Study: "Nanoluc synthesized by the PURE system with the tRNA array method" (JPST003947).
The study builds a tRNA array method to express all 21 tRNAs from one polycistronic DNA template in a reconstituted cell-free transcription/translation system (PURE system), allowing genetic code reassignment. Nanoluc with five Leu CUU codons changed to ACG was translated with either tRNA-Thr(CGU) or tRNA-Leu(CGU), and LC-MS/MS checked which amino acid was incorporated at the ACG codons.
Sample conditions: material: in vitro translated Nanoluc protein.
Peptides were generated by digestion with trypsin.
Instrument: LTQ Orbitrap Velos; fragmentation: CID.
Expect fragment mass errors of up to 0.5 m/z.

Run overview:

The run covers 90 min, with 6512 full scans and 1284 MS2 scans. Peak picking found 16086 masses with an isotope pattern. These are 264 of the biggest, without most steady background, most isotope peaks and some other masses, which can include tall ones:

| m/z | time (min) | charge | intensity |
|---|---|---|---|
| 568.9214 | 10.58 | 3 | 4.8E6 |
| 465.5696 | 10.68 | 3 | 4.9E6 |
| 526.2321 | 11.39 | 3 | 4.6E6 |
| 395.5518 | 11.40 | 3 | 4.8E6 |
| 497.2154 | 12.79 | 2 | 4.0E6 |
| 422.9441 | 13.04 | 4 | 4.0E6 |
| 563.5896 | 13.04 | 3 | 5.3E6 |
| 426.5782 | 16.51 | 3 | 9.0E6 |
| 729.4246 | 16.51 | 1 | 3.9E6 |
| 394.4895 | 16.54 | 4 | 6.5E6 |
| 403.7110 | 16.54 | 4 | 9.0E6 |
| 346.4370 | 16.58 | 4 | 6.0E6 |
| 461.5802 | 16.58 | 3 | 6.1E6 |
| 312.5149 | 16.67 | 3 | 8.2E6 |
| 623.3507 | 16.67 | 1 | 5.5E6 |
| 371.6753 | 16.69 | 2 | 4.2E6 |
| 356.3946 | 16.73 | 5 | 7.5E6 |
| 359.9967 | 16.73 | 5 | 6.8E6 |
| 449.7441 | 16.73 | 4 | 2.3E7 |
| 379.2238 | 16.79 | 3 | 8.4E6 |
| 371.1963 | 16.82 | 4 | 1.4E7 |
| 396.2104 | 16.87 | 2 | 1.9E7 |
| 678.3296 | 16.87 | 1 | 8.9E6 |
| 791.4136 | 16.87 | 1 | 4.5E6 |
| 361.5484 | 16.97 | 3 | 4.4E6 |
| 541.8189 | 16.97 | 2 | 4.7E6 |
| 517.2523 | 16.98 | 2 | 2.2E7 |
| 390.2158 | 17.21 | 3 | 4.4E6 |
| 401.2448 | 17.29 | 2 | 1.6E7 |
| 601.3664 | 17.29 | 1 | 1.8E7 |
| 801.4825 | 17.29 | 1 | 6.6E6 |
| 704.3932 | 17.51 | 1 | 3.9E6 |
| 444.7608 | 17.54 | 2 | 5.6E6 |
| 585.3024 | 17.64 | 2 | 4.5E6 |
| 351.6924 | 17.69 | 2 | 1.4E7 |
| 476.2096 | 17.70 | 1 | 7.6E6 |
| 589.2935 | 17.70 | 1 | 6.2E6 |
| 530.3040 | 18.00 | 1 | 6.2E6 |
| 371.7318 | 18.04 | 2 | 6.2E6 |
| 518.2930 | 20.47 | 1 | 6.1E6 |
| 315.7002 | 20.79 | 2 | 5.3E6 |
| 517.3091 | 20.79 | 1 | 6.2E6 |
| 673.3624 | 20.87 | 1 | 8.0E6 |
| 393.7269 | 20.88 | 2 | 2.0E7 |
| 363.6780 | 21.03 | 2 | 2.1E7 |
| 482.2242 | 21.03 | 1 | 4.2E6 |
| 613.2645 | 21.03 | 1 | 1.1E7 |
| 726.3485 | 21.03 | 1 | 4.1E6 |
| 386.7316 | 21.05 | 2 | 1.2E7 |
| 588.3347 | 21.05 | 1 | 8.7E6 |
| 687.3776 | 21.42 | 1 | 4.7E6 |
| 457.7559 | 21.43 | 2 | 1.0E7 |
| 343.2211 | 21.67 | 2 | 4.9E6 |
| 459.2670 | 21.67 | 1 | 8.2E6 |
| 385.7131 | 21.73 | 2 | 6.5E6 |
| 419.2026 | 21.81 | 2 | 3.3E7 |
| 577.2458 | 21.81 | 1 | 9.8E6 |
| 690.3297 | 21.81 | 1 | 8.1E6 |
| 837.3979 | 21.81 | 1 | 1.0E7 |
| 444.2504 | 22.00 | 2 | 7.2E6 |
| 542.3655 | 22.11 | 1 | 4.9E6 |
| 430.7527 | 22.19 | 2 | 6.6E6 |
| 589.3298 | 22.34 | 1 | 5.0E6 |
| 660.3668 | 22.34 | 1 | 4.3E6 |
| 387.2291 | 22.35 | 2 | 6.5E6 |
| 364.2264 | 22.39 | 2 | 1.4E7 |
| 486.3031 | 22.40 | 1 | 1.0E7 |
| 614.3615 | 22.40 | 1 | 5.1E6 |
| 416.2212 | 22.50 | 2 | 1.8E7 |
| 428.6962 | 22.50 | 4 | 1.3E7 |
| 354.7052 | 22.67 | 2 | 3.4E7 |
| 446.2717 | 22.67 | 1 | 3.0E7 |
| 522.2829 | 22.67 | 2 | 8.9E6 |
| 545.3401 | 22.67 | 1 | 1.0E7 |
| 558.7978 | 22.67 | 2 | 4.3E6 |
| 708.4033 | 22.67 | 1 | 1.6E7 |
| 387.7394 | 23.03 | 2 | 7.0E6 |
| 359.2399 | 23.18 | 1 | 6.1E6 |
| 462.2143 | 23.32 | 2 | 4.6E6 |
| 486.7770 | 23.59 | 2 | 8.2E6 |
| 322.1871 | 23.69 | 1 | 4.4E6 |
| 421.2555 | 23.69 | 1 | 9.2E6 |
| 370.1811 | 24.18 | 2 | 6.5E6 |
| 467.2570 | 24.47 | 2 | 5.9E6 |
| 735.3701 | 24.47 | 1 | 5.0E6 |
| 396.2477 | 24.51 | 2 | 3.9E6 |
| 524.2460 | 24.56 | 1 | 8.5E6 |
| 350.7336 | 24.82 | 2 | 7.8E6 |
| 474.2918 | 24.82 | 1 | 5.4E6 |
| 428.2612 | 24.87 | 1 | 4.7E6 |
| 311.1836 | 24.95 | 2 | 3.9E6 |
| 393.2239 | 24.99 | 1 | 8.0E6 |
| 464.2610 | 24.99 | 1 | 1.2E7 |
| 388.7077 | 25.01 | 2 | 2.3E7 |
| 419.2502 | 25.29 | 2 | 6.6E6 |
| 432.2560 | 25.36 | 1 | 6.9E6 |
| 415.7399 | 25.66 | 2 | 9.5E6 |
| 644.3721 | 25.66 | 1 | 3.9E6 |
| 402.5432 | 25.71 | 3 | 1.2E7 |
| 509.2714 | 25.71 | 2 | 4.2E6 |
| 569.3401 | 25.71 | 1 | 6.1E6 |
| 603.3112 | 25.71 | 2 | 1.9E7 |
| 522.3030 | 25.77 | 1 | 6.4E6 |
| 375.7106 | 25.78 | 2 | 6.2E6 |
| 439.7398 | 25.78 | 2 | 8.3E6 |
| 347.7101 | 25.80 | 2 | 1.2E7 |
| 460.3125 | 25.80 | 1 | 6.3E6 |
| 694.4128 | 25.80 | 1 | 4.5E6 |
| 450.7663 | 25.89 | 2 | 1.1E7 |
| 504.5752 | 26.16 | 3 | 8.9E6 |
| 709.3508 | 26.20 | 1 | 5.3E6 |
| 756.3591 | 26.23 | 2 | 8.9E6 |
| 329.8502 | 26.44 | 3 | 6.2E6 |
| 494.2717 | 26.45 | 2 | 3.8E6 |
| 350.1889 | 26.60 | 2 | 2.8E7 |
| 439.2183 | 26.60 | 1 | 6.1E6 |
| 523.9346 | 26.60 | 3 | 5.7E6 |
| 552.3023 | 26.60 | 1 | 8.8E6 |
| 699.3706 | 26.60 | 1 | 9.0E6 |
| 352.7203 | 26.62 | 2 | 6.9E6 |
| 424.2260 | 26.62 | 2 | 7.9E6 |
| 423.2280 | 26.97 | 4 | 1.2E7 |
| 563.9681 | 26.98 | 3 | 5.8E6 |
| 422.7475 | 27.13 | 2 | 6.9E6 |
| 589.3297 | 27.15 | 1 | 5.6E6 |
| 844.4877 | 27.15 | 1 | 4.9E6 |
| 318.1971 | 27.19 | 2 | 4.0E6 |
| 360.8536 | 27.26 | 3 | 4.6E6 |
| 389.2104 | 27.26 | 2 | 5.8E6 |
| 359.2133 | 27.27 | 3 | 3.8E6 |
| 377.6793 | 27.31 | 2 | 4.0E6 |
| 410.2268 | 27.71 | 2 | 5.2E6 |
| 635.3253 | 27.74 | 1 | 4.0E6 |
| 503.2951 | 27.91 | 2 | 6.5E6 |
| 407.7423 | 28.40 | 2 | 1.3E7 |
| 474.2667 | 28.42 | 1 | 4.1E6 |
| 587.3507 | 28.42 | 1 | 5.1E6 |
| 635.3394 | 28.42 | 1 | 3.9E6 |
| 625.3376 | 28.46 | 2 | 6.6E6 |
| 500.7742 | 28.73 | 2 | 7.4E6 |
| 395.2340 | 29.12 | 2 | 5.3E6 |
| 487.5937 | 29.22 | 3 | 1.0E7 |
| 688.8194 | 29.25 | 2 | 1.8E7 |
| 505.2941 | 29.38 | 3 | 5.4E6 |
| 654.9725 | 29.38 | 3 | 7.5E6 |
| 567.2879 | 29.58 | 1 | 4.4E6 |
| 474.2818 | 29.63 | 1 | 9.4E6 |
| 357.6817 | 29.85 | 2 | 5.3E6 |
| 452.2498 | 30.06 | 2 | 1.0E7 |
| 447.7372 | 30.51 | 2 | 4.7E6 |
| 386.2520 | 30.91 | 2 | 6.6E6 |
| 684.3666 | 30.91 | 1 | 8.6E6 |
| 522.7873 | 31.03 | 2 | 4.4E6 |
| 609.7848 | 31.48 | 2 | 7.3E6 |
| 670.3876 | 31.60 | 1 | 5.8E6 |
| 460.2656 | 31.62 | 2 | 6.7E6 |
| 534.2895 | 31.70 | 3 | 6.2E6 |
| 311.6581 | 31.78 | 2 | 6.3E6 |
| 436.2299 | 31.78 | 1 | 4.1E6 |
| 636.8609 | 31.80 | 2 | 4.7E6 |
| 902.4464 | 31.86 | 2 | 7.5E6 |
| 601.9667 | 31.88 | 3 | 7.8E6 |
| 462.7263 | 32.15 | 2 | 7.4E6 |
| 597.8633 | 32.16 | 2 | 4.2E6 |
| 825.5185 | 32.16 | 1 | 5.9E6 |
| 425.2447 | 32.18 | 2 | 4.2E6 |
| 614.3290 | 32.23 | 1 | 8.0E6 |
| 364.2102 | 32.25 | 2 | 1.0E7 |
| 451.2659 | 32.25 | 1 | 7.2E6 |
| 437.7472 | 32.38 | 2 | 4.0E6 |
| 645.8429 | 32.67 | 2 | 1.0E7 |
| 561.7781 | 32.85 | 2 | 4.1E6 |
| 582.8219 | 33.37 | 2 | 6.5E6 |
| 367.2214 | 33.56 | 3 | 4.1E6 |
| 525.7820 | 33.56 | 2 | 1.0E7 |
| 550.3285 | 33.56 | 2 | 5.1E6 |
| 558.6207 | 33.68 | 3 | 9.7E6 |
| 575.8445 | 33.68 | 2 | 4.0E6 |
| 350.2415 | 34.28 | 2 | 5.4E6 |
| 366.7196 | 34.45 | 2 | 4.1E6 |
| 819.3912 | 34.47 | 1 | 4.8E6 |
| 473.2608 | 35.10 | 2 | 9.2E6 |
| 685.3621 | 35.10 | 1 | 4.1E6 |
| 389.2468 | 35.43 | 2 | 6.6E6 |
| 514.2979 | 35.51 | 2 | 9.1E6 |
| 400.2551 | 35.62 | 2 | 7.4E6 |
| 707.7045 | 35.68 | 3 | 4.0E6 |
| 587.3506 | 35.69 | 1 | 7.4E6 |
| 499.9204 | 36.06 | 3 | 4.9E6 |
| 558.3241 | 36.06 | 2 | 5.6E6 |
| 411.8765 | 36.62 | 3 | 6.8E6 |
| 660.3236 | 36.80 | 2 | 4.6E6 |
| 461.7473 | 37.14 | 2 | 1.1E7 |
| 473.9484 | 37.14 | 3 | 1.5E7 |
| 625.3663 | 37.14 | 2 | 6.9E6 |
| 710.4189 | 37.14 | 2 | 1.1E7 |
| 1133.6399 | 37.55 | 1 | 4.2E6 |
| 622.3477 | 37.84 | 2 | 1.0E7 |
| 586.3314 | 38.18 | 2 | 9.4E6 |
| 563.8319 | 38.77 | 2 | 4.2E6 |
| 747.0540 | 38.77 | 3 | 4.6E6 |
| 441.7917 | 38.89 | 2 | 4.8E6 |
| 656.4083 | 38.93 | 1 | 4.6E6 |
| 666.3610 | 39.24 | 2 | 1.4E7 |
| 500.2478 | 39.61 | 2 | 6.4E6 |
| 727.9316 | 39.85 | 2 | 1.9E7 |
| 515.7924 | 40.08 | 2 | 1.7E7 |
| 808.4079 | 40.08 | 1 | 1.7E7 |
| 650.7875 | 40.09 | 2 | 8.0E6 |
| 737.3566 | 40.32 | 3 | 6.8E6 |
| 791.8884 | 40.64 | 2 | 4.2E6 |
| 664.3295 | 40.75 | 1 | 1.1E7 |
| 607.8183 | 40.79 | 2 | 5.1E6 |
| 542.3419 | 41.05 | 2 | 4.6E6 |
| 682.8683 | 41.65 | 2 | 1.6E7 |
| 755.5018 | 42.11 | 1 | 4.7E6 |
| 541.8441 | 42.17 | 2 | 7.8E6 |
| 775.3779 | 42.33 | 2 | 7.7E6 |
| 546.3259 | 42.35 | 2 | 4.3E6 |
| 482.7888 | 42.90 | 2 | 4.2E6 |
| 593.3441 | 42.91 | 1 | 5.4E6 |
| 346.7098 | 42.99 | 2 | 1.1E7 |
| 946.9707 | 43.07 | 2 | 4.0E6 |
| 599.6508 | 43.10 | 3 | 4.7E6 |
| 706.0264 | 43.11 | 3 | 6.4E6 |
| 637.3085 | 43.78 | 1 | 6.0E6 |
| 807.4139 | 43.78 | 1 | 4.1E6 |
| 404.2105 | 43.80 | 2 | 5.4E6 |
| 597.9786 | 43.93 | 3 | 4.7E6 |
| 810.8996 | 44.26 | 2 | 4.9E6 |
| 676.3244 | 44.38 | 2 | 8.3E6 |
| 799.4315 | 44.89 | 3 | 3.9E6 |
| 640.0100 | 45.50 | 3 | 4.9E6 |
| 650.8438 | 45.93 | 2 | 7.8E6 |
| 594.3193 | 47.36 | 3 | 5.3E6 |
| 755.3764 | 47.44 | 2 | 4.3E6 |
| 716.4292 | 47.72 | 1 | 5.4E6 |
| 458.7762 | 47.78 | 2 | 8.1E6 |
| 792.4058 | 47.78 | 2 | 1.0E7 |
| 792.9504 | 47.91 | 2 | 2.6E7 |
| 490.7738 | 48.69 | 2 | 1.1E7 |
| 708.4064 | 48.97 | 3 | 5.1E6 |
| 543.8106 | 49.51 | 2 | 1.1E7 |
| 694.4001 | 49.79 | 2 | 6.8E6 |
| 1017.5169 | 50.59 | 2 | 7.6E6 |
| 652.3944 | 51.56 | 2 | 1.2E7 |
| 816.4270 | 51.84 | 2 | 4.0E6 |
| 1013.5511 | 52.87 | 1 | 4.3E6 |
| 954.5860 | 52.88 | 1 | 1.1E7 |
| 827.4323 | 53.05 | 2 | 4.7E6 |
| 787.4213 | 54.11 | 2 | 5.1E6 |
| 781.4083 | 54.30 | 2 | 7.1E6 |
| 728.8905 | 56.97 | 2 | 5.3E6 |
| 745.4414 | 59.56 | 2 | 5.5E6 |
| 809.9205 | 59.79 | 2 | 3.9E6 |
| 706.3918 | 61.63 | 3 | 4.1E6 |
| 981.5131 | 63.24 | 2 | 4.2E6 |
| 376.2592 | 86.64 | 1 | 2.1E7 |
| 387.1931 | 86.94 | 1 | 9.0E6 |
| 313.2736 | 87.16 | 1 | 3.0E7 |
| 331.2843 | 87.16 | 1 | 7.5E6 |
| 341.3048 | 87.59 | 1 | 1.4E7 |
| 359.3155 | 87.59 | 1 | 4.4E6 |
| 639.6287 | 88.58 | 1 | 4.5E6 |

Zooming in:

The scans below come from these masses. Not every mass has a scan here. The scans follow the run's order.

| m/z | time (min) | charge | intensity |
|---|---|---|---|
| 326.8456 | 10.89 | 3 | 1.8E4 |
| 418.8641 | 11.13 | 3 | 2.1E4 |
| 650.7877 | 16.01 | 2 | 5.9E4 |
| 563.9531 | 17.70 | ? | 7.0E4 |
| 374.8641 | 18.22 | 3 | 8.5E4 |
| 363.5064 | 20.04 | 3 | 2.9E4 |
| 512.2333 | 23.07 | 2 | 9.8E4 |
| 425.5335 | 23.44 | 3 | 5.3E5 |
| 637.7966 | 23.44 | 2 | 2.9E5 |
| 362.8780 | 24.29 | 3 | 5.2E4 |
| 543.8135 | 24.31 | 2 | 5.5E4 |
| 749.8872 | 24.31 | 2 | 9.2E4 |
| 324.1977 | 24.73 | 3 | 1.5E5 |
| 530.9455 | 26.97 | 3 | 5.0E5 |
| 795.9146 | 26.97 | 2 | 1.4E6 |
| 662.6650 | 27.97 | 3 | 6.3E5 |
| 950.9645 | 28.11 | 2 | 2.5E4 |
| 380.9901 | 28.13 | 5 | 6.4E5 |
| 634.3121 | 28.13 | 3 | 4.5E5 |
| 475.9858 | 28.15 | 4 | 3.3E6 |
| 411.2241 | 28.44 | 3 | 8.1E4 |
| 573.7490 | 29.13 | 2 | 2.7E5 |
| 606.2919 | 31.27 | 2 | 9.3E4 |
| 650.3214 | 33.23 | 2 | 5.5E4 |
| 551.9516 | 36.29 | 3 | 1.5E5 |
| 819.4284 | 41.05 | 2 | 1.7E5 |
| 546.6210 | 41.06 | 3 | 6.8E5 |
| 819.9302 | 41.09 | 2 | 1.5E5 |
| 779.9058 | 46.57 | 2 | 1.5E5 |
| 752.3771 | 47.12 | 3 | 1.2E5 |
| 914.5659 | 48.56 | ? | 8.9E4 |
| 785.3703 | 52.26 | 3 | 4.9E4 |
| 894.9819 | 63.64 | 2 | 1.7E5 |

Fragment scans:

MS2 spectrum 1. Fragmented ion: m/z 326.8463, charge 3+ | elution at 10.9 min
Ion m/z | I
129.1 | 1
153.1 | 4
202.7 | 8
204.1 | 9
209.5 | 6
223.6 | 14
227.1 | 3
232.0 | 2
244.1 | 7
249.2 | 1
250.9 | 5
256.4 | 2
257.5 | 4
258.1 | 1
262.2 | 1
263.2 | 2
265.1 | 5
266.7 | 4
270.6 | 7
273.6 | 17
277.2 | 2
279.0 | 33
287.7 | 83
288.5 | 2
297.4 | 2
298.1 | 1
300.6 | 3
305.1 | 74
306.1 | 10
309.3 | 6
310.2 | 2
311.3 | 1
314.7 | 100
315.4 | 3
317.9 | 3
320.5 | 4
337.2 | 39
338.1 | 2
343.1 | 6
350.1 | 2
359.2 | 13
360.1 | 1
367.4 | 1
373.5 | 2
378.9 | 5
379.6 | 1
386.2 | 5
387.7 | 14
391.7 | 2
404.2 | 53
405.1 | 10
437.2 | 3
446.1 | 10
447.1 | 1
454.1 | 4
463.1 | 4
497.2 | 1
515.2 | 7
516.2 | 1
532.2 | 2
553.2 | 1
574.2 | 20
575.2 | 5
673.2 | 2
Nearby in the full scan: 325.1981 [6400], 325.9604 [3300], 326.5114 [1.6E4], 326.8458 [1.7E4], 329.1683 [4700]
Annotation: 153.1 is y3++ | 202.7 is y4++ | 204.1 is y2 | 223.6 is b4++ | 227.1 is b2-NH3 | 244.1 is b2 | 266.7 is y5++ | 279.0 is b5-H2O++ or b5-NH3++ | 287.7 is b5++ | 305.1 is y3 | 337.2 is b6++ | 343.1 is b3 | 386.2 is y4-H2O | 387.7 is b7++ | 404.2 is y4 | 405.1 is y4 isotope | 446.1 is b4 | 447.1 is b4 isotope | 515.2 is y5-NH3 | 516.2 is y5-NH3 isotope | 532.2 is y5 | 574.2 is b5 | 575.2 is b5 isotope | 673.2 is b6
Best hit: SRVCQVTGK selected as M+1
Est. probability: 0.99

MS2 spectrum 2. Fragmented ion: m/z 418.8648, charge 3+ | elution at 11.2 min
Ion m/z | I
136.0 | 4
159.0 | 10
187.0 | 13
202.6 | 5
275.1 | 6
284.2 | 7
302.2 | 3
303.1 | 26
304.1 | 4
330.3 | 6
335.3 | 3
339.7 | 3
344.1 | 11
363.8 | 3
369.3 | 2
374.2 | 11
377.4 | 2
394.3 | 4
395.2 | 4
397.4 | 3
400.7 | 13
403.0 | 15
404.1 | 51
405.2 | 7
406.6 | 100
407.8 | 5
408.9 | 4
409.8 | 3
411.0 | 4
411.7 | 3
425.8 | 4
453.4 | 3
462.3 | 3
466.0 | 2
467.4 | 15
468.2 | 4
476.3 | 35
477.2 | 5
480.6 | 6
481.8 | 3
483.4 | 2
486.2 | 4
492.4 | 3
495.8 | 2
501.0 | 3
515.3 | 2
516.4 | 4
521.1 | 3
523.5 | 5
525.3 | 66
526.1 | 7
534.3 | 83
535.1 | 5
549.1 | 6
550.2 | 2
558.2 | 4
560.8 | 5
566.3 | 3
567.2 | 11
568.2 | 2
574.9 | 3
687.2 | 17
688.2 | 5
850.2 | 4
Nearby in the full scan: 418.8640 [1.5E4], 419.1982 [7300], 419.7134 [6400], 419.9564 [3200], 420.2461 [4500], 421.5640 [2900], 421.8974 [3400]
Annotation: 136.0 is imm(Y) | 159.0 is a2 | 187.0 is b2 | 303.1 is y3 | 344.1 is b6++ | 374.2 is y10-H2O+++ | 404.1 is y4 | 405.2 is y4 isotope | 476.3 is b8++ | 525.3 is y9-H2O++ | 534.3 is y9++ | 558.2 is b5 | 567.2 is y5 | 568.2 is y5 isotope | 687.2 is b6 | 688.2 is b6 isotope | 850.2 is b7
Best hit: DADKQEYTGAR selected as M+1
Est. probability: 0.99

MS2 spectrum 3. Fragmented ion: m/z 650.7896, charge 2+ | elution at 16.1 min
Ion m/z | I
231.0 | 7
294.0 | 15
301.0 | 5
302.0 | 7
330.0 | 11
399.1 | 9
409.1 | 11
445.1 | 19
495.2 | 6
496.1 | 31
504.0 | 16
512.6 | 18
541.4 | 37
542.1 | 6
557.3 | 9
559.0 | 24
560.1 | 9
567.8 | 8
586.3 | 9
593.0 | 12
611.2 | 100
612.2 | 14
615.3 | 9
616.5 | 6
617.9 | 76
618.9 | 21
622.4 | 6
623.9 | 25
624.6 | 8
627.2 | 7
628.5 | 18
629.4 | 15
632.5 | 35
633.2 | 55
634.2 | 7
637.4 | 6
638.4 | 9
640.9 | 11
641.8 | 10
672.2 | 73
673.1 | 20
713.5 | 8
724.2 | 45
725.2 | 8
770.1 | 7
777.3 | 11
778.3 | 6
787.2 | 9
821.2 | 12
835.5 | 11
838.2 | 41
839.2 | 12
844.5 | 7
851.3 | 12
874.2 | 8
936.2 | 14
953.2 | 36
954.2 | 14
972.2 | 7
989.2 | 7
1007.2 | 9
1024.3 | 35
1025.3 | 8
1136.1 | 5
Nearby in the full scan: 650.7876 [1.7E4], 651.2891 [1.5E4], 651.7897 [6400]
Annotation: 294.0 is y2 | 330.0 is b3-H2O | 409.1 is y3 | 445.1 is b4-H2O | 496.1 is y4 | 512.6 is y9++ | 559.0 is b5-H2O | 560.1 is b5-H2O isotope | 586.3 is y10++ | 611.2 is y5 | 612.2 is y5 isotope | 672.2 is b6-H2O | 724.2 is y6 | 725.2 is y6 isotope | 787.2 is b7-H2O | 838.2 is y7 | 839.2 is y7 isotope | 874.2 is b8-H2O | 936.2 is y8-NH3 | 953.2 is y8 | 954.2 is y8 isotope | 989.2 is b9-H2O | 1007.2 is b9 | 1024.3 is y9 | 1025.3 is y9 isotope
Best hit: EFADNLDSDFK
Est. probability: 0.99

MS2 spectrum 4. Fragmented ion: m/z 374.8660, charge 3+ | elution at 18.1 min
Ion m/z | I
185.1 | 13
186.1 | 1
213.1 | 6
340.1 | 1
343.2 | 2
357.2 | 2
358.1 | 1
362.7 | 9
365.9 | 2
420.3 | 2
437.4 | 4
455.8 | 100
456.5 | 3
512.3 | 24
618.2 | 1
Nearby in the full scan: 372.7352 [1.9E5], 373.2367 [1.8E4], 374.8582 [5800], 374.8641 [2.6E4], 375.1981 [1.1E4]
Annotation: 185.1 is a2 | 213.1 is b2 | 362.7 is y5++ | 455.8 is y7++ | 512.3 is y8++
Best hit: VIADYEERK
Est. probability: 0.98

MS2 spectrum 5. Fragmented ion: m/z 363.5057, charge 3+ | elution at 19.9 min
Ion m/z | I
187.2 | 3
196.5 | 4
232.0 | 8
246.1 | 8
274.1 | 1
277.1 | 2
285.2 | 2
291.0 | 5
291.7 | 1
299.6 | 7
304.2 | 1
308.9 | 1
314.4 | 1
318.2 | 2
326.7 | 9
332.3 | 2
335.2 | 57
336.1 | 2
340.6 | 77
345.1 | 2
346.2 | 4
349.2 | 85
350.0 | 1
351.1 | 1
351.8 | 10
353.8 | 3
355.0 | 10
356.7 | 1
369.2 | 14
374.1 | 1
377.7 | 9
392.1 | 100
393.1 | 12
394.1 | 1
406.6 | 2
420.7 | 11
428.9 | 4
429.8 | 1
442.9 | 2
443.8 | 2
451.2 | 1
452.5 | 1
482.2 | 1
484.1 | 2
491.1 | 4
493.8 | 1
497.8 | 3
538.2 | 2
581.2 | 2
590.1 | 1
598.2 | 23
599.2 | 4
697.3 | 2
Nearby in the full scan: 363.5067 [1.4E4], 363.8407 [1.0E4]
Annotation: 196.5 is y4++ | 232.0 is y2 | 246.1 is y5++ | 299.6 is b6++ | 335.2 is y3 | 340.6 is b7-H2O++ or b7-NH3++ | 349.2 is b7++ | 369.2 is b8-NH3++ or b8-H2O++ | 377.7 is b8++ | 392.1 is y4 | 393.1 is y4 isotope | 420.7 is b9-NH3++ or b9-H2O++ | 491.1 is y5 | 598.2 is b6 | 599.2 is b6 isotope | 697.3 is b7
Best hit: FHAGANVGCGR
Est. probability: 0.98

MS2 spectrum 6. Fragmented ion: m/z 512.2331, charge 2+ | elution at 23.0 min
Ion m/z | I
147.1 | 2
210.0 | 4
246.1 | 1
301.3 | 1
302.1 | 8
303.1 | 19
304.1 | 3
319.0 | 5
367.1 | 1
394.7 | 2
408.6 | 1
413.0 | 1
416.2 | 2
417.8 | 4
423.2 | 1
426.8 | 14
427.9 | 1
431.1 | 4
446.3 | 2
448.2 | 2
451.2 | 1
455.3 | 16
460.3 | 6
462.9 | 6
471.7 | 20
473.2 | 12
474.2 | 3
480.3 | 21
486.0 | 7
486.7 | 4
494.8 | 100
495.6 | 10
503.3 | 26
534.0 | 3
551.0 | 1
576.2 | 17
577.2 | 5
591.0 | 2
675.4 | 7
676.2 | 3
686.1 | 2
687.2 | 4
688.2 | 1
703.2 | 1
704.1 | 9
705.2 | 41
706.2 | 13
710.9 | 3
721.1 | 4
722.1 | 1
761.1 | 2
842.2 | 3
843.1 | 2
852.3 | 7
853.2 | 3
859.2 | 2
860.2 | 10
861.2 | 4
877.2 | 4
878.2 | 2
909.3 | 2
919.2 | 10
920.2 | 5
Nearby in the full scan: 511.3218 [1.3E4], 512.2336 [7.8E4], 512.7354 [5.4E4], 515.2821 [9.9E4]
Annotation: 246.1 is y2 | 302.1 is b3-NH3 | 303.1 is y3 | 319.0 is b3 | 416.2 is y4 | 426.8 is y8++ | 431.1 is b4-NH3 | 448.2 is b4 | 455.3 is y9++ | 473.2 is y5 | 474.2 is y5 isotope | 503.3 is precursor-H2O++ | 534.0 is b5-NH3 | 551.0 is b5 | 576.2 is y6 | 577.2 is y6 isotope | 687.2 is y7-H2O | 703.2 is b7-H2O | 704.1 is b7-NH3 | 705.2 is y7 | 706.2 is y7 isotope | 721.1 is b7 | 722.1 is b7 isotope | 852.3 is y8 | 853.2 is y8 isotope | 860.2 is b9-NH3 | 861.2 is b9-NH3 isotope | 877.2 is b9 | 878.2 is b9 isotope
Best hit: NGM[Oxidation]ECGIGVK
Est. probability: 0.99

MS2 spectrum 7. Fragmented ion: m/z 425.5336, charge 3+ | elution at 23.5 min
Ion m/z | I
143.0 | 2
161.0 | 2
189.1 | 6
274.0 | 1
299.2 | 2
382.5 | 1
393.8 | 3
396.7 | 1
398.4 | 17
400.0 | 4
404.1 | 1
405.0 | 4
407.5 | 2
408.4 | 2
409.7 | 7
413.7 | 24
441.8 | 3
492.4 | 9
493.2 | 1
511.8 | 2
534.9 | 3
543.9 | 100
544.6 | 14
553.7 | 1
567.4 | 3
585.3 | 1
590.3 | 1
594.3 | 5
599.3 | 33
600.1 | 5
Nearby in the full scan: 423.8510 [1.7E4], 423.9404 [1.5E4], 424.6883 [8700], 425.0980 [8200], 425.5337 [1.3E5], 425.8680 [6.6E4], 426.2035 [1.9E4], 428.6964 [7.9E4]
Annotation: 161.0 is a2 | 189.1 is b2 | 441.8 is y7++ | 492.4 is y8++ | 534.9 is y9-H2O++ | 543.9 is y9++ | 594.3 is y10++
Best hit: STCTGVEM[Oxidation]FRK
Est. probability: 0.99

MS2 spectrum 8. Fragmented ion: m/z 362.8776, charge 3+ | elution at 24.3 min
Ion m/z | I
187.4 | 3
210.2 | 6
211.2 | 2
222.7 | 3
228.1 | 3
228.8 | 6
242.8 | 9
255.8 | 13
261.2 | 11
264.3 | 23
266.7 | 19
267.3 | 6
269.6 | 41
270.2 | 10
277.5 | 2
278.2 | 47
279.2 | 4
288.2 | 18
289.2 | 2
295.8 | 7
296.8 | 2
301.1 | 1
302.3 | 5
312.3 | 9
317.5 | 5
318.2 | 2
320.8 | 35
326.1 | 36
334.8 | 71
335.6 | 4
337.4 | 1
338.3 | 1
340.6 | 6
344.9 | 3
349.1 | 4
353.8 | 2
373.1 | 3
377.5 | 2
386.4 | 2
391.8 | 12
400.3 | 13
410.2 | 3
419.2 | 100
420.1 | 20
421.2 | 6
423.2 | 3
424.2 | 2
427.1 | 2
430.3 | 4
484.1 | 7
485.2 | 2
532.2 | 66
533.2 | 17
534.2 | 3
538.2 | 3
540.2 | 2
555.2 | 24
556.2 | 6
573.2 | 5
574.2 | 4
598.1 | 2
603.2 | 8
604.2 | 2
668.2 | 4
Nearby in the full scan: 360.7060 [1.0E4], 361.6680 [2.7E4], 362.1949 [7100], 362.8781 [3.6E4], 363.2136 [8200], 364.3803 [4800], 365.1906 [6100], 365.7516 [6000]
Annotation: 228.1 is b2 | 242.8 is b4++ | 266.7 is y4++ | 278.2 is b5++ | 288.2 is y2 | 302.3 is y5++ | 334.8 is b6++ | 400.3 is b7++ | 419.2 is y3 | 420.1 is y3 isotope | 430.3 is y7++ | 484.1 is b4 | 485.2 is b4 isotope | 532.2 is y4 | 533.2 is y4 isotope | 555.2 is b5 | 556.2 is b5 isotope | 603.2 is y5 | 604.2 is y5 isotope | 668.2 is b6
Best hit: ARQQALMLR
Est. probability: 0.95

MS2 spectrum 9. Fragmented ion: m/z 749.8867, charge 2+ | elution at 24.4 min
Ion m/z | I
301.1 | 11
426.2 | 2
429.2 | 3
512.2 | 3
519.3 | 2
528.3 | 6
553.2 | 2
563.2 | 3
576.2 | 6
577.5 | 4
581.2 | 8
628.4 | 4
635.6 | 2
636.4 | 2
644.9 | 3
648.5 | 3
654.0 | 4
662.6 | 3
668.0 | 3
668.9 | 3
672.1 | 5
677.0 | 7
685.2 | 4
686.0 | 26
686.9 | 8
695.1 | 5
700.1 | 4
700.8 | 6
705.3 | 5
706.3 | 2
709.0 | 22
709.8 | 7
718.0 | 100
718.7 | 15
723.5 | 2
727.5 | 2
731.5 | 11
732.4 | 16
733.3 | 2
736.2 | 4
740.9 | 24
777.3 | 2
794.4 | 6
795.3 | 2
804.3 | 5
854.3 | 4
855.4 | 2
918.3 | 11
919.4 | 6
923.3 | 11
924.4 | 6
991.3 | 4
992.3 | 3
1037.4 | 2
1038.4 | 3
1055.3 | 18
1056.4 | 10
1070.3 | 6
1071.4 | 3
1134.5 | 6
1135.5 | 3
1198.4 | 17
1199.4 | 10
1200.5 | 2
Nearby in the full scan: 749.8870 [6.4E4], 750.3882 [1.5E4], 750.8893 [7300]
Annotation: 301.1 is y3 | 426.2 is b5-H2O | 429.2 is y4 | 553.2 is a6 | 563.2 is b6-H2O | 576.2 is y5 | 581.2 is b6 | 695.1 is b7 | 705.3 is y6 | 706.3 is y6 isotope | 740.9 is precursor-H2O++ | 777.3 is b8-NH3 | 794.4 is b8 | 795.3 is b8 isotope | 804.3 is y7 | 918.3 is y8 | 919.4 is y8 isotope | 923.3 is b9 | 924.4 is b9 isotope | 1037.4 is y9-H2O | 1038.4 is y9-NH3 | 1055.3 is y9 | 1056.4 is y9 isotope | 1070.3 is b10 | 1071.4 is b10 isotope | 1198.4 is b11 | 1199.4 is b11 isotope
Best hit: VGSTVHNVEM[Oxidation]KPGK
Est. probability: 0.99

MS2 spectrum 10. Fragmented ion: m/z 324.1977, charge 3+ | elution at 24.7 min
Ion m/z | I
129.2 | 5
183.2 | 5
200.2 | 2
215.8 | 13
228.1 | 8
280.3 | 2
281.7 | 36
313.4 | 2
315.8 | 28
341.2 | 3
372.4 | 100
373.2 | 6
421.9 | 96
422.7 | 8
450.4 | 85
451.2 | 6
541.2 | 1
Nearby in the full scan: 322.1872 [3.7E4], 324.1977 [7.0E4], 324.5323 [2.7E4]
Annotation: 129.2 is b2 | 215.8 is y3++ | 228.1 is b3 | 280.3 is y4++ | 281.7 is y7+++ | 315.8 is y5++ | 341.2 is b4 | 372.4 is y6++ | 421.9 is y7++ | 450.4 is y8++ | 541.2 is b6
Best hit: AGVLAEVRR
Est. probability: 0.99

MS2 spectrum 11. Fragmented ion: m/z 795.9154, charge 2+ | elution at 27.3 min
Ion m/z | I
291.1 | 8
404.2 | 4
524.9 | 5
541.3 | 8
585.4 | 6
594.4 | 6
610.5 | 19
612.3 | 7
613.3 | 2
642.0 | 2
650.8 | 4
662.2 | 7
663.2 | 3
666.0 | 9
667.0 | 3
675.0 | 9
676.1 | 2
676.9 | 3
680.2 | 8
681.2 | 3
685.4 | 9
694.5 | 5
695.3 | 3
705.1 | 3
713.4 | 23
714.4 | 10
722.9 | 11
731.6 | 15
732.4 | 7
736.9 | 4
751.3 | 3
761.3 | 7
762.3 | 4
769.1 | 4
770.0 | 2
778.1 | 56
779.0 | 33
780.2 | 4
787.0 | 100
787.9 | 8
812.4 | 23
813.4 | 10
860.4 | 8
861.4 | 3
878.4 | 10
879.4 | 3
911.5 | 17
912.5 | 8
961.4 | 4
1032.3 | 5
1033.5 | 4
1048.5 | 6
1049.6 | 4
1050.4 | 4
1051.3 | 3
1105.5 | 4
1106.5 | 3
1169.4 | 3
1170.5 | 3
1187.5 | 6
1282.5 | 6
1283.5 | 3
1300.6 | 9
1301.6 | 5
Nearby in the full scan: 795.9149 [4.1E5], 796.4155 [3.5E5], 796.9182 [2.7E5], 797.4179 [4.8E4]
Annotation: 291.1 is y3 | 404.2 is y4 | 524.9 is y10++ | 541.3 is y5 | 610.5 is y12++ | 612.3 is y6 | 613.3 is y6 isotope | 662.2 is b6-H2O | 666.0 is y13-H2O++ | 675.0 is y13++ | 680.2 is b6 | 681.2 is b6 isotope | 685.4 is b13-H2O++ | 713.4 is y7 | 714.4 is y7 isotope | 731.6 is y14++ | 751.3 is a7 | 761.3 is b7-H2O | 787.0 is precursor-H2O++ | 812.4 is y8 | 813.4 is y8 isotope | 860.4 is b8-H2O | 878.4 is b8 | 879.4 is b8 isotope | 911.5 is y9 | 912.5 is y9 isotope | 961.4 is b9-H2O | 1048.5 is y10 | 1049.6 is y10 isotope | 1050.4 is b10 | 1051.3 is b10 isotope | 1105.5 is y11 | 1106.5 is y11 isotope | 1169.4 is b11-H2O | 1187.5 is b11 | 1282.5 is b12-H2O | 1300.6 is b12 | 1301.6 is b12 isotope
Best hit: ELENGHVVTAHISGK
Est. probability: 0.99

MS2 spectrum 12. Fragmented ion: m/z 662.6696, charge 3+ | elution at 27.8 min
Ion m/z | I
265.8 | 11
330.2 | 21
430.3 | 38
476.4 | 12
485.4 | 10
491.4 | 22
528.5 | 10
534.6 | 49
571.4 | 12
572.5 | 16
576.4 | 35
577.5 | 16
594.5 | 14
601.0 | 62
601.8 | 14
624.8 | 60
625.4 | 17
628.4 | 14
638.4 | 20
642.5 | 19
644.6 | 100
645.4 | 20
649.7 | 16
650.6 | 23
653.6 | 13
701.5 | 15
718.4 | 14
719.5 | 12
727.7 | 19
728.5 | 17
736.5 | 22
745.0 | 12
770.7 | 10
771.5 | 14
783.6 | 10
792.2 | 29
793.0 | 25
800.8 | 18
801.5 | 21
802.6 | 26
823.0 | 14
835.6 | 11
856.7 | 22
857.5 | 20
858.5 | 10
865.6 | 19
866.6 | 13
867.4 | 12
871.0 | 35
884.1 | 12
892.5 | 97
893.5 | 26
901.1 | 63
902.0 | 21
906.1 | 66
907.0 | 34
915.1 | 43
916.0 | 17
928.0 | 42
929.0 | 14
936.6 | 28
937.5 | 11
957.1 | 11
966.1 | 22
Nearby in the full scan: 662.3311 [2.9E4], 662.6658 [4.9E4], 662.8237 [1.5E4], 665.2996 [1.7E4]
Annotation: -
Best hit: no peptide assigned

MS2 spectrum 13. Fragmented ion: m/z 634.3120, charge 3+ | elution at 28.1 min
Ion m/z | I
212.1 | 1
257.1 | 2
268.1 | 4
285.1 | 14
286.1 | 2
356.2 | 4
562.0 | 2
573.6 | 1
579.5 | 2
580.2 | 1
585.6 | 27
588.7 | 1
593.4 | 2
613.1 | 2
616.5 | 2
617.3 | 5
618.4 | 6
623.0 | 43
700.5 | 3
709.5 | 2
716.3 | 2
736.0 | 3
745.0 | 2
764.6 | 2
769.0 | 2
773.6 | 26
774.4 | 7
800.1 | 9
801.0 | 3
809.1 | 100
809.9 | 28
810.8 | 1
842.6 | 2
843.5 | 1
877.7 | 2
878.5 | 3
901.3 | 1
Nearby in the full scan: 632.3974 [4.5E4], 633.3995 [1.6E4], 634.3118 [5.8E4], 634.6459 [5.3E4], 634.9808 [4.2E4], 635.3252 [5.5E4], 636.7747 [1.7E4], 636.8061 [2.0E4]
Annotation: 285.1 is b2 | 356.2 is b3 | 579.5 is y5 | 585.6 is y17+++ or b17+++ | 709.5 is y13++ | 716.3 is y6 | 736.0 is y14-H2O++ | 745.0 is y14++ | 773.6 is y15++ | 800.1 is y16-H2O++ | 809.1 is y16++ | 842.6 is b16++
Best hit: FHAGANVGCGRDHTLFAK
Est. probability: 0.99

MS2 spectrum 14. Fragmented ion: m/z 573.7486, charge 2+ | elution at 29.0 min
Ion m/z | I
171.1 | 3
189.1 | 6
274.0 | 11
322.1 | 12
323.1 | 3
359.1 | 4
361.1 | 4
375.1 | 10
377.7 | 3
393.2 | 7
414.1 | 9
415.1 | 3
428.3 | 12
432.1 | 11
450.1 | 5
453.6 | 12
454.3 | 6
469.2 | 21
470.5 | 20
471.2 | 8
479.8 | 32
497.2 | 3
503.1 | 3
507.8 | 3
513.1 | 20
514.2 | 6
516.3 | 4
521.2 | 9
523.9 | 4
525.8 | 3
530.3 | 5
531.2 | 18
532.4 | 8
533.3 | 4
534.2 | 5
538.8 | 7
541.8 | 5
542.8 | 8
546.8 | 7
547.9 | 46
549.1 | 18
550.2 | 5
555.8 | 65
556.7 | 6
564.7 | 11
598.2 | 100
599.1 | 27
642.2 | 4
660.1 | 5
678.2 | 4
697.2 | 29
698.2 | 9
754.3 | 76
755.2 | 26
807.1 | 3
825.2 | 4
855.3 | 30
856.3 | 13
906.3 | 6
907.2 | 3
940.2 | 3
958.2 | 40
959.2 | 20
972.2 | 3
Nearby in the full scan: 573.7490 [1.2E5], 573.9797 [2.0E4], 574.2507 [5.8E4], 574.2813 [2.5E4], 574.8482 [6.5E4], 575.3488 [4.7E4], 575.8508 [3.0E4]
Relative to scan 7, the neutral mass is about 128.10 Da lighter. Recurring here: scan 7's b2. Moved by the same mass, divided by the ion's charge: that scan's y7++ to 377.7 (y6++ here), y8++ to 428.3 (y7++ here), y9++ to 479.8 (y8++ here), y10++ to 530.3 (y9++ here).
Annotation: 171.1 is b2-H2O | 189.1 is b2 | 274.0 is b3-H2O | 322.1 is y2 | 375.1 is b4-H2O | 377.7 is y6++ | 393.2 is b4 | 428.3 is y7++ | 432.1 is b5-H2O | 450.1 is b5 | 469.2 is y3 | 479.8 is y8++ | 521.2 is y9-H2O++ or a6 | 530.3 is y9++ | 531.2 is b6-H2O | 564.7 is precursor-H2O++ | 598.2 is y4 | 599.1 is y4 isotope | 660.1 is b7-H2O | 678.2 is b7 | 697.2 is y5 | 698.2 is y5 isotope | 754.3 is y6 | 755.2 is y6 isotope | 807.1 is b8-H2O | 825.2 is b8 | 855.3 is y7 | 856.3 is y7 isotope | 940.2 is y8-H2O | 958.2 is y8 | 959.2 is y8 isotope | 972.2 is b9
Best hit: STCTGVEM[Oxidation]FR
Est. probability: 0.99

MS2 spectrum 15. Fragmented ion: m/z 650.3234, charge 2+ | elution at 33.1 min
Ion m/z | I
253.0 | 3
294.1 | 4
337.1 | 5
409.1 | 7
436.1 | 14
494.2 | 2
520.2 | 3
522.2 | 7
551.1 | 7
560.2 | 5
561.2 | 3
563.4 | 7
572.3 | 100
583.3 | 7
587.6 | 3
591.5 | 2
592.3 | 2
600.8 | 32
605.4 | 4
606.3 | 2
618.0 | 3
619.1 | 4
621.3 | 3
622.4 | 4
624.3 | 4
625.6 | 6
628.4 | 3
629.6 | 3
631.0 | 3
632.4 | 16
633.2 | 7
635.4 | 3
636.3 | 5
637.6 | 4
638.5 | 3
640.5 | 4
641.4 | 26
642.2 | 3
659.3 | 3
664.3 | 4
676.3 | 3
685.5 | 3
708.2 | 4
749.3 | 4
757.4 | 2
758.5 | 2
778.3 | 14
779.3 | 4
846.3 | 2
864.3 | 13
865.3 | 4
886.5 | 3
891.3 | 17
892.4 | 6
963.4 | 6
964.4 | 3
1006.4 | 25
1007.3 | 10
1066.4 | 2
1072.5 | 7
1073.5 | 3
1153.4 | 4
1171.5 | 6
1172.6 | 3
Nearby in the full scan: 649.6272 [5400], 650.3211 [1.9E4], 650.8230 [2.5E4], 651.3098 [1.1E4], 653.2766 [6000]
Annotation: 294.1 is b3 | 337.1 is y3 | 409.1 is b4 | 436.1 is y4 | 494.2 is a5 | 522.2 is b5 | 551.1 is y5 | 572.3 is y10++ | 600.8 is y11++ | 636.3 is b6 | 641.4 is precursor-H2O++ | 664.3 is y6 | 749.3 is b7 | 778.3 is y7 | 779.3 is y7 isotope | 846.3 is b8-H2O | 864.3 is b8 | 865.3 is b8 isotope | 891.3 is y8 | 892.4 is y8 isotope | 963.4 is b9 | 964.4 is b9 isotope | 1006.4 is y9 | 1007.3 is y9 isotope | 1066.4 is b10 | 1153.4 is b11
Best hit: VGHDLNLDVCSK
Est. probability: 0.99

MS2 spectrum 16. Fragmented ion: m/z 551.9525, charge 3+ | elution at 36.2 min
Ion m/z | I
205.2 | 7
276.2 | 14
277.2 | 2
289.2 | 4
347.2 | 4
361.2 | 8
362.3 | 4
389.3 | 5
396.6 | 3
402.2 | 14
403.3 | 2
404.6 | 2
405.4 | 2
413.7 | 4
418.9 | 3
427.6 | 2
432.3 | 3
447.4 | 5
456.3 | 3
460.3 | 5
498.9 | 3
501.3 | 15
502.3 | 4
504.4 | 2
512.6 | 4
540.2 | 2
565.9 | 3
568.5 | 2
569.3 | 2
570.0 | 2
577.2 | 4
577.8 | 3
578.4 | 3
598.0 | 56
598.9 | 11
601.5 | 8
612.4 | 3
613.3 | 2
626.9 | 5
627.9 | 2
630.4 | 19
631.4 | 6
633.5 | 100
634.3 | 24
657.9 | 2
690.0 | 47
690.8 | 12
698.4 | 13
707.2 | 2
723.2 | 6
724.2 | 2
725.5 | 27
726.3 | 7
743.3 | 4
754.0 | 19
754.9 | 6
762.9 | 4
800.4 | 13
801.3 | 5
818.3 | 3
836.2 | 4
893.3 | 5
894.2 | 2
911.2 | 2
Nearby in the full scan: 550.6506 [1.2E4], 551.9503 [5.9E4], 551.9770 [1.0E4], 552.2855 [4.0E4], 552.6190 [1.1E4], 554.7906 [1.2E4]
Annotation: 205.2 is b2 | 276.2 is b3 | 361.2 is a4 | 389.3 is b4 | 402.2 is y3 | 403.3 is y3 isotope | 460.3 is b5 | 501.3 is y4 | 502.3 is y4 isotope | 598.0 is y11++ | 633.5 is y12++ | 690.0 is y13++ | 725.5 is y14++ | 754.0 is y15++
Best hit: FGAIAGCM[Oxidation]VTEGVVKR
Est. probability: 0.98

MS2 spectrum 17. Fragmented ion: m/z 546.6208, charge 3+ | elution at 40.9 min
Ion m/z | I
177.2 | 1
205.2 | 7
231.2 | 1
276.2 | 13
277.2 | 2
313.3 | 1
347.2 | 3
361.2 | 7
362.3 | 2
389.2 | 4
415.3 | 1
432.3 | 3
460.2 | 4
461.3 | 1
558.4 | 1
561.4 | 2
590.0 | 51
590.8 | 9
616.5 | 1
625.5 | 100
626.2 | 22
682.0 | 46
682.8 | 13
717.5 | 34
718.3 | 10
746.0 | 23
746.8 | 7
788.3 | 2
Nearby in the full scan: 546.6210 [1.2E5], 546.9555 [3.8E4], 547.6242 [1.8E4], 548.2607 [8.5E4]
Relative to scan 16, the neutral mass is about 16.00 Da lighter. The peaks in common include that scan's b2, b3, b4 and b5. Shifted by that mass, divided by the ion's charge: that scan's y11++ to 590.0, y12++ to 625.5, y13++ to 682.0, y14++ to 717.5, y15++ to 746.0.
Annotation: 205.2 is b2 | 276.2 is b3 | 361.2 is a4 | 389.2 is b4 | 432.3 is a5 | 460.2 is b5 | 461.3 is b5 isotope | 558.4 is y5 | 561.4 is y10++ | 590.0 is y11++ | 625.5 is y12++ | 682.0 is y13++ | 717.5 is y14++ | 746.0 is y15++
Best hit: FGAIAGCMVTEGVVKR
Est. probability: 0.99

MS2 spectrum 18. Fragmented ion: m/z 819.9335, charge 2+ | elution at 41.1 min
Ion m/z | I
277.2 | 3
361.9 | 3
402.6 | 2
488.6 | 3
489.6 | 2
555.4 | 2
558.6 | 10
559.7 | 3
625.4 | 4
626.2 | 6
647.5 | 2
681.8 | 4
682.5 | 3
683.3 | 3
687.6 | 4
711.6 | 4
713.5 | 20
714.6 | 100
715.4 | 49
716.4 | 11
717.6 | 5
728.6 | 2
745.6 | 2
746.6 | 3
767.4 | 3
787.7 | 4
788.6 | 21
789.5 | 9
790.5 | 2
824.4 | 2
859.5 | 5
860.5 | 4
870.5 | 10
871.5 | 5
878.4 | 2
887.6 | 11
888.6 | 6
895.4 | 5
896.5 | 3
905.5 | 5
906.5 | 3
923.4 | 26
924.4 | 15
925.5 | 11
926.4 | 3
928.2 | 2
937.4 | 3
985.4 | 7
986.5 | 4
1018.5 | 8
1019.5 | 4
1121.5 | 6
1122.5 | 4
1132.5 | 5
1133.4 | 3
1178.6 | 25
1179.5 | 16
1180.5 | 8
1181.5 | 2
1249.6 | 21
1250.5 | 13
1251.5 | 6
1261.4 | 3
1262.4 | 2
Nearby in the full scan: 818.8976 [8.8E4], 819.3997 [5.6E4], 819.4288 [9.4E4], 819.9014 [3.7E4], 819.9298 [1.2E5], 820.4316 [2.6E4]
Annotation: 558.6 is y5 | 559.7 is y5 isotope | 625.4 is y12++ | 681.8 is y13++ | 788.6 is y7 | 789.5 is y7 isotope | 870.5 is y8-NH3 | 871.5 is y8-NH3 isotope | 887.6 is y8 | 888.6 is y8 isotope | 923.4 is a10 | 1018.5 is y9 | 1019.5 is y9 isotope | 1121.5 is y10 | 1122.5 is y10 isotope | 1178.6 is y11 | 1179.5 is y11 isotope | 1249.6 is y12 | 1250.5 is y12 isotope
Best hit: FGAIAGCMVTEGVVKR selected as M+1
Est. probability: 0.99

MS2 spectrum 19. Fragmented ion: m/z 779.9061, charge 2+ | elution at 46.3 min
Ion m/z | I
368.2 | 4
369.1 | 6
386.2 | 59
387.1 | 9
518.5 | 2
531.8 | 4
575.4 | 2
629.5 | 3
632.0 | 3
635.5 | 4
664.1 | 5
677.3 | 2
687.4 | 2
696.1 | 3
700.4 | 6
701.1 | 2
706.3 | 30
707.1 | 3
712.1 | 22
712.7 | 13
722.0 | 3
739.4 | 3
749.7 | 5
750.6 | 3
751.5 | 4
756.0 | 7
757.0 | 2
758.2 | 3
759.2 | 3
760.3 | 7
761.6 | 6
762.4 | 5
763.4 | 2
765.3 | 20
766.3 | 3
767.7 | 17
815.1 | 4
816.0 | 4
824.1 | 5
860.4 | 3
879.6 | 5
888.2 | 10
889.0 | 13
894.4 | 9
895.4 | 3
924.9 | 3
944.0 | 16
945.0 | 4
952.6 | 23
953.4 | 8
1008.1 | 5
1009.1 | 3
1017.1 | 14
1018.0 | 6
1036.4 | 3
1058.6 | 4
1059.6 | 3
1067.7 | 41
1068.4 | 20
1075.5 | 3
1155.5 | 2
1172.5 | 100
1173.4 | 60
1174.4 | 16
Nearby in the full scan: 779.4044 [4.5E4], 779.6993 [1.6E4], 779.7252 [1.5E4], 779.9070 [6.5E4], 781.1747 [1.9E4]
Annotation: -
Best hit: unassigned

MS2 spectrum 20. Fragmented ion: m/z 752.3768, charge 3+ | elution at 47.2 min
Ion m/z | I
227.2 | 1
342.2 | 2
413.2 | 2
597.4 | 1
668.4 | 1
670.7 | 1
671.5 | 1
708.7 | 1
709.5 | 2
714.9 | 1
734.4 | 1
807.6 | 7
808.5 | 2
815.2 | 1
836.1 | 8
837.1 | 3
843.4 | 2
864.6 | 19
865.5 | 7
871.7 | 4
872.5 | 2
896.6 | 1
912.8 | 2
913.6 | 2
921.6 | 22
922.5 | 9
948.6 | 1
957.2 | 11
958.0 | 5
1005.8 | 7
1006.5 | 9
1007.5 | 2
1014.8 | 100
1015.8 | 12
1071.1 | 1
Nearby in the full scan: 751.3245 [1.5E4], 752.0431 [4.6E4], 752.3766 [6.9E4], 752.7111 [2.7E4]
Annotation: 227.2 is b2 | 807.6 is y14++ | 836.1 is y15++ | 864.6 is y16++ | 921.6 is y17++ or b18++ | 957.2 is y18++ | 1014.8 is y19++
Best hit: LIDANGGPVWTEEGFAALHEK selected as M+1
Est. probability: 0.75
Lower-ranked matches: LIDAN[Deamidated]GGPVWTEEGFAALHEK (prob. 0.25)
The extra dalton could be deamidation or an isotope peak.

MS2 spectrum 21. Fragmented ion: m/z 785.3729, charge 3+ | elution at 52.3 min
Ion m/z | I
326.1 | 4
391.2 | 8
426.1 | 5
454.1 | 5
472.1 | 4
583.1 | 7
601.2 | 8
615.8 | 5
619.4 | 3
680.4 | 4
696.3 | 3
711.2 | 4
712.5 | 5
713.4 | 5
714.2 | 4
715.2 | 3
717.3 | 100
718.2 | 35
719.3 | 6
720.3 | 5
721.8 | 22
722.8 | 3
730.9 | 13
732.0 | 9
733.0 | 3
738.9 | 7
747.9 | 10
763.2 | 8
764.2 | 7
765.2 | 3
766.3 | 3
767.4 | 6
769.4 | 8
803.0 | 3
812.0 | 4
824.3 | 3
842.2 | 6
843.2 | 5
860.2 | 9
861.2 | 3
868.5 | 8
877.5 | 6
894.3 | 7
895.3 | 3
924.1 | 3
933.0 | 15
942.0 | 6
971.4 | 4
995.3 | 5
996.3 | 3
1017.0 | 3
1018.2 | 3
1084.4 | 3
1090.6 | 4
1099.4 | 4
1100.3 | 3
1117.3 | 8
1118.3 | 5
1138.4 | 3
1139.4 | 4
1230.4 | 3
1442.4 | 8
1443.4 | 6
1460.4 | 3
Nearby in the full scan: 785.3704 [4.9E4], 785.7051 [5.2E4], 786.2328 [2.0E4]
Annotation: 391.2 is y6++ | 454.1 is b4-H2O | 472.1 is b4 | 583.1 is b5-H2O | 601.2 is b5 | 615.8 is b11++ | 619.4 is y10++ | 680.4 is b12++ | 721.8 is b13-H2O++ | 730.9 is b13++ | 747.9 is y13++ | 763.2 is y6-H2O | 812.0 is y14++ | 842.2 is b7-H2O | 860.2 is b7 | 861.2 is b7 isotope | 894.3 is y7 | 895.3 is y7 isotope | 933.0 is y16-H2O++ | 942.0 is y16++ | 995.3 is y8 | 996.3 is y8 isotope | 1017.0 is b18++ | 1018.2 is b9 | 1090.6 is b19++ | 1117.3 is b10 | 1118.3 is b10 isotope | 1230.4 is b11 | 1442.4 is b13-H2O | 1443.4 is b13-H2O isotope | 1460.4 is b13
Best hit: EDNIEMQGTVLETLPNTM[Oxidation]FR
Est. probability: 0.98

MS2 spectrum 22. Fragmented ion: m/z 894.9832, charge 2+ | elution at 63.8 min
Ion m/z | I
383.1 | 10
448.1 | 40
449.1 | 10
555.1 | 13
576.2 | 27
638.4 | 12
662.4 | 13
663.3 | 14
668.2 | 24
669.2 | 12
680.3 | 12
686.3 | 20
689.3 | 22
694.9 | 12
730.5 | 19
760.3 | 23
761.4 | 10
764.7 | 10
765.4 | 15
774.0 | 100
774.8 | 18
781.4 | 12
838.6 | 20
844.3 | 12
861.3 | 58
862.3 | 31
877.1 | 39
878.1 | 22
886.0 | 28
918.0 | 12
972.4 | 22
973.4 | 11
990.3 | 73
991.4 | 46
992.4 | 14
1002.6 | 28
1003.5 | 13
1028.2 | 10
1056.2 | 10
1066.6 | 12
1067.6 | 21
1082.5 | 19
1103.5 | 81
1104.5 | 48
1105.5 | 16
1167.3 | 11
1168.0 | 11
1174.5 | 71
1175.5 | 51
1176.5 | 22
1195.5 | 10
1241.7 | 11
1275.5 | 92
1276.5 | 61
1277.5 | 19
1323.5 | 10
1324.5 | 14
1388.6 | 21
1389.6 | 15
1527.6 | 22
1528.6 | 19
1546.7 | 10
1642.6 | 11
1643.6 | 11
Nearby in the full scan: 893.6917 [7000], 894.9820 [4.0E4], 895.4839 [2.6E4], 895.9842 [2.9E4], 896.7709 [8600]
Annotation: 383.1 is b4-H2O | 448.1 is y4 | 449.1 is y4 isotope | 576.2 is y5 | 638.4 is y12++ | 668.2 is b7-H2O | 669.2 is b7-H2O isotope | 686.3 is b7 | 689.3 is y6 | 694.9 is y13++ | 730.5 is y14++ | 760.3 is y7 | 761.4 is y7 isotope | 774.0 is y15++ | 781.4 is b8-H2O | 844.3 is y8-NH3 | 861.3 is y8 | 862.3 is y8 isotope | 886.0 is precursor-H2O++ | 990.3 is y9 | 991.4 is y9 isotope | 1082.5 is b11-H2O | 1103.5 is y10 | 1104.5 is y10 isotope | 1174.5 is y11 | 1175.5 is y11 isotope | 1195.5 is b12-H2O | 1275.5 is y12 | 1276.5 is y12 isotope | 1323.5 is b13-H2O | 1324.5 is b13-NH3 | 1388.6 is y13 | 1389.6 is y13 isotope | 1527.6 is b15 | 1528.6 is b15 isotope | 1546.7 is y15 | 1642.6 is b16 | 1643.6 is b16 isotope
Best hit: IESALTALETALKGEDK
Est. probability: 0.99

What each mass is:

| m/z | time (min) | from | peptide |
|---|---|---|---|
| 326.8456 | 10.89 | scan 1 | SRVCQVTGK selected as M+1 |
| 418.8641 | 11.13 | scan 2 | DADKQEYTGAR selected as M+1 |
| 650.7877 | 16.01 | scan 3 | EFADNLDSDFK |
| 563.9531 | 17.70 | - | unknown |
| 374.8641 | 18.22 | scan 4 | VIADYEERK |
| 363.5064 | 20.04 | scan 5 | FHAGANVGCGR |
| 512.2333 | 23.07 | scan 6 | NGM[Oxidation]ECGIGVK |
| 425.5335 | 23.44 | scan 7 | STCTGVEM[Oxidation]FRK |
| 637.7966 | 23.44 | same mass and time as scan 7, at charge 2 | STCTGVEM[Oxidation]FRK |
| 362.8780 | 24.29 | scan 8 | ARQQALMLR |
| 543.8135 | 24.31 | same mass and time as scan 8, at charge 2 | ARQQALMLR |
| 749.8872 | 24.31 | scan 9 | VGSTVHNVEM[Oxidation]KPGK |
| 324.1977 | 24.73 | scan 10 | AGVLAEVRR |
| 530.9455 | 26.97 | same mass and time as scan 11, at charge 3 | ELENGHVVTAHISGK |
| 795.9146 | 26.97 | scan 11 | ELENGHVVTAHISGK |
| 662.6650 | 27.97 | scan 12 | unknown |
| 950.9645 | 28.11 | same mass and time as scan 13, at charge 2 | FHAGANVGCGRDHTLFAK |
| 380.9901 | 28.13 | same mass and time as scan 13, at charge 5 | FHAGANVGCGRDHTLFAK |
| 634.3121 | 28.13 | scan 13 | FHAGANVGCGRDHTLFAK |
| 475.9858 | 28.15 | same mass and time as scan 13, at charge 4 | FHAGANVGCGRDHTLFAK |
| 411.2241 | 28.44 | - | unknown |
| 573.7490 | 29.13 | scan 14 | STCTGVEM[Oxidation]FR |
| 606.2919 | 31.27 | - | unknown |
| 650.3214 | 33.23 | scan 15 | VGHDLNLDVCSK |
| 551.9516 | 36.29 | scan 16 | FGAIAGCM[Oxidation]VTEGVVKR |
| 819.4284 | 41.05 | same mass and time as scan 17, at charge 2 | FGAIAGCMVTEGVVKR |
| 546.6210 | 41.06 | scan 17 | FGAIAGCMVTEGVVKR |
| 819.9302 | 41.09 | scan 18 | FGAIAGCMVTEGVVKR selected as M+1 |
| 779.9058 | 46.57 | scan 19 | unknown |
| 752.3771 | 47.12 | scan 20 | LIDANGGPVWTEEGFAALHEK selected as M+1 (uncertain) |
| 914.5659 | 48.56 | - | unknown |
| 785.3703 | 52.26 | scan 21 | EDNIEMQGTVLETLPNTM[Oxidation]FR |
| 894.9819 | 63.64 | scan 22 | IESALTALETALKGEDK |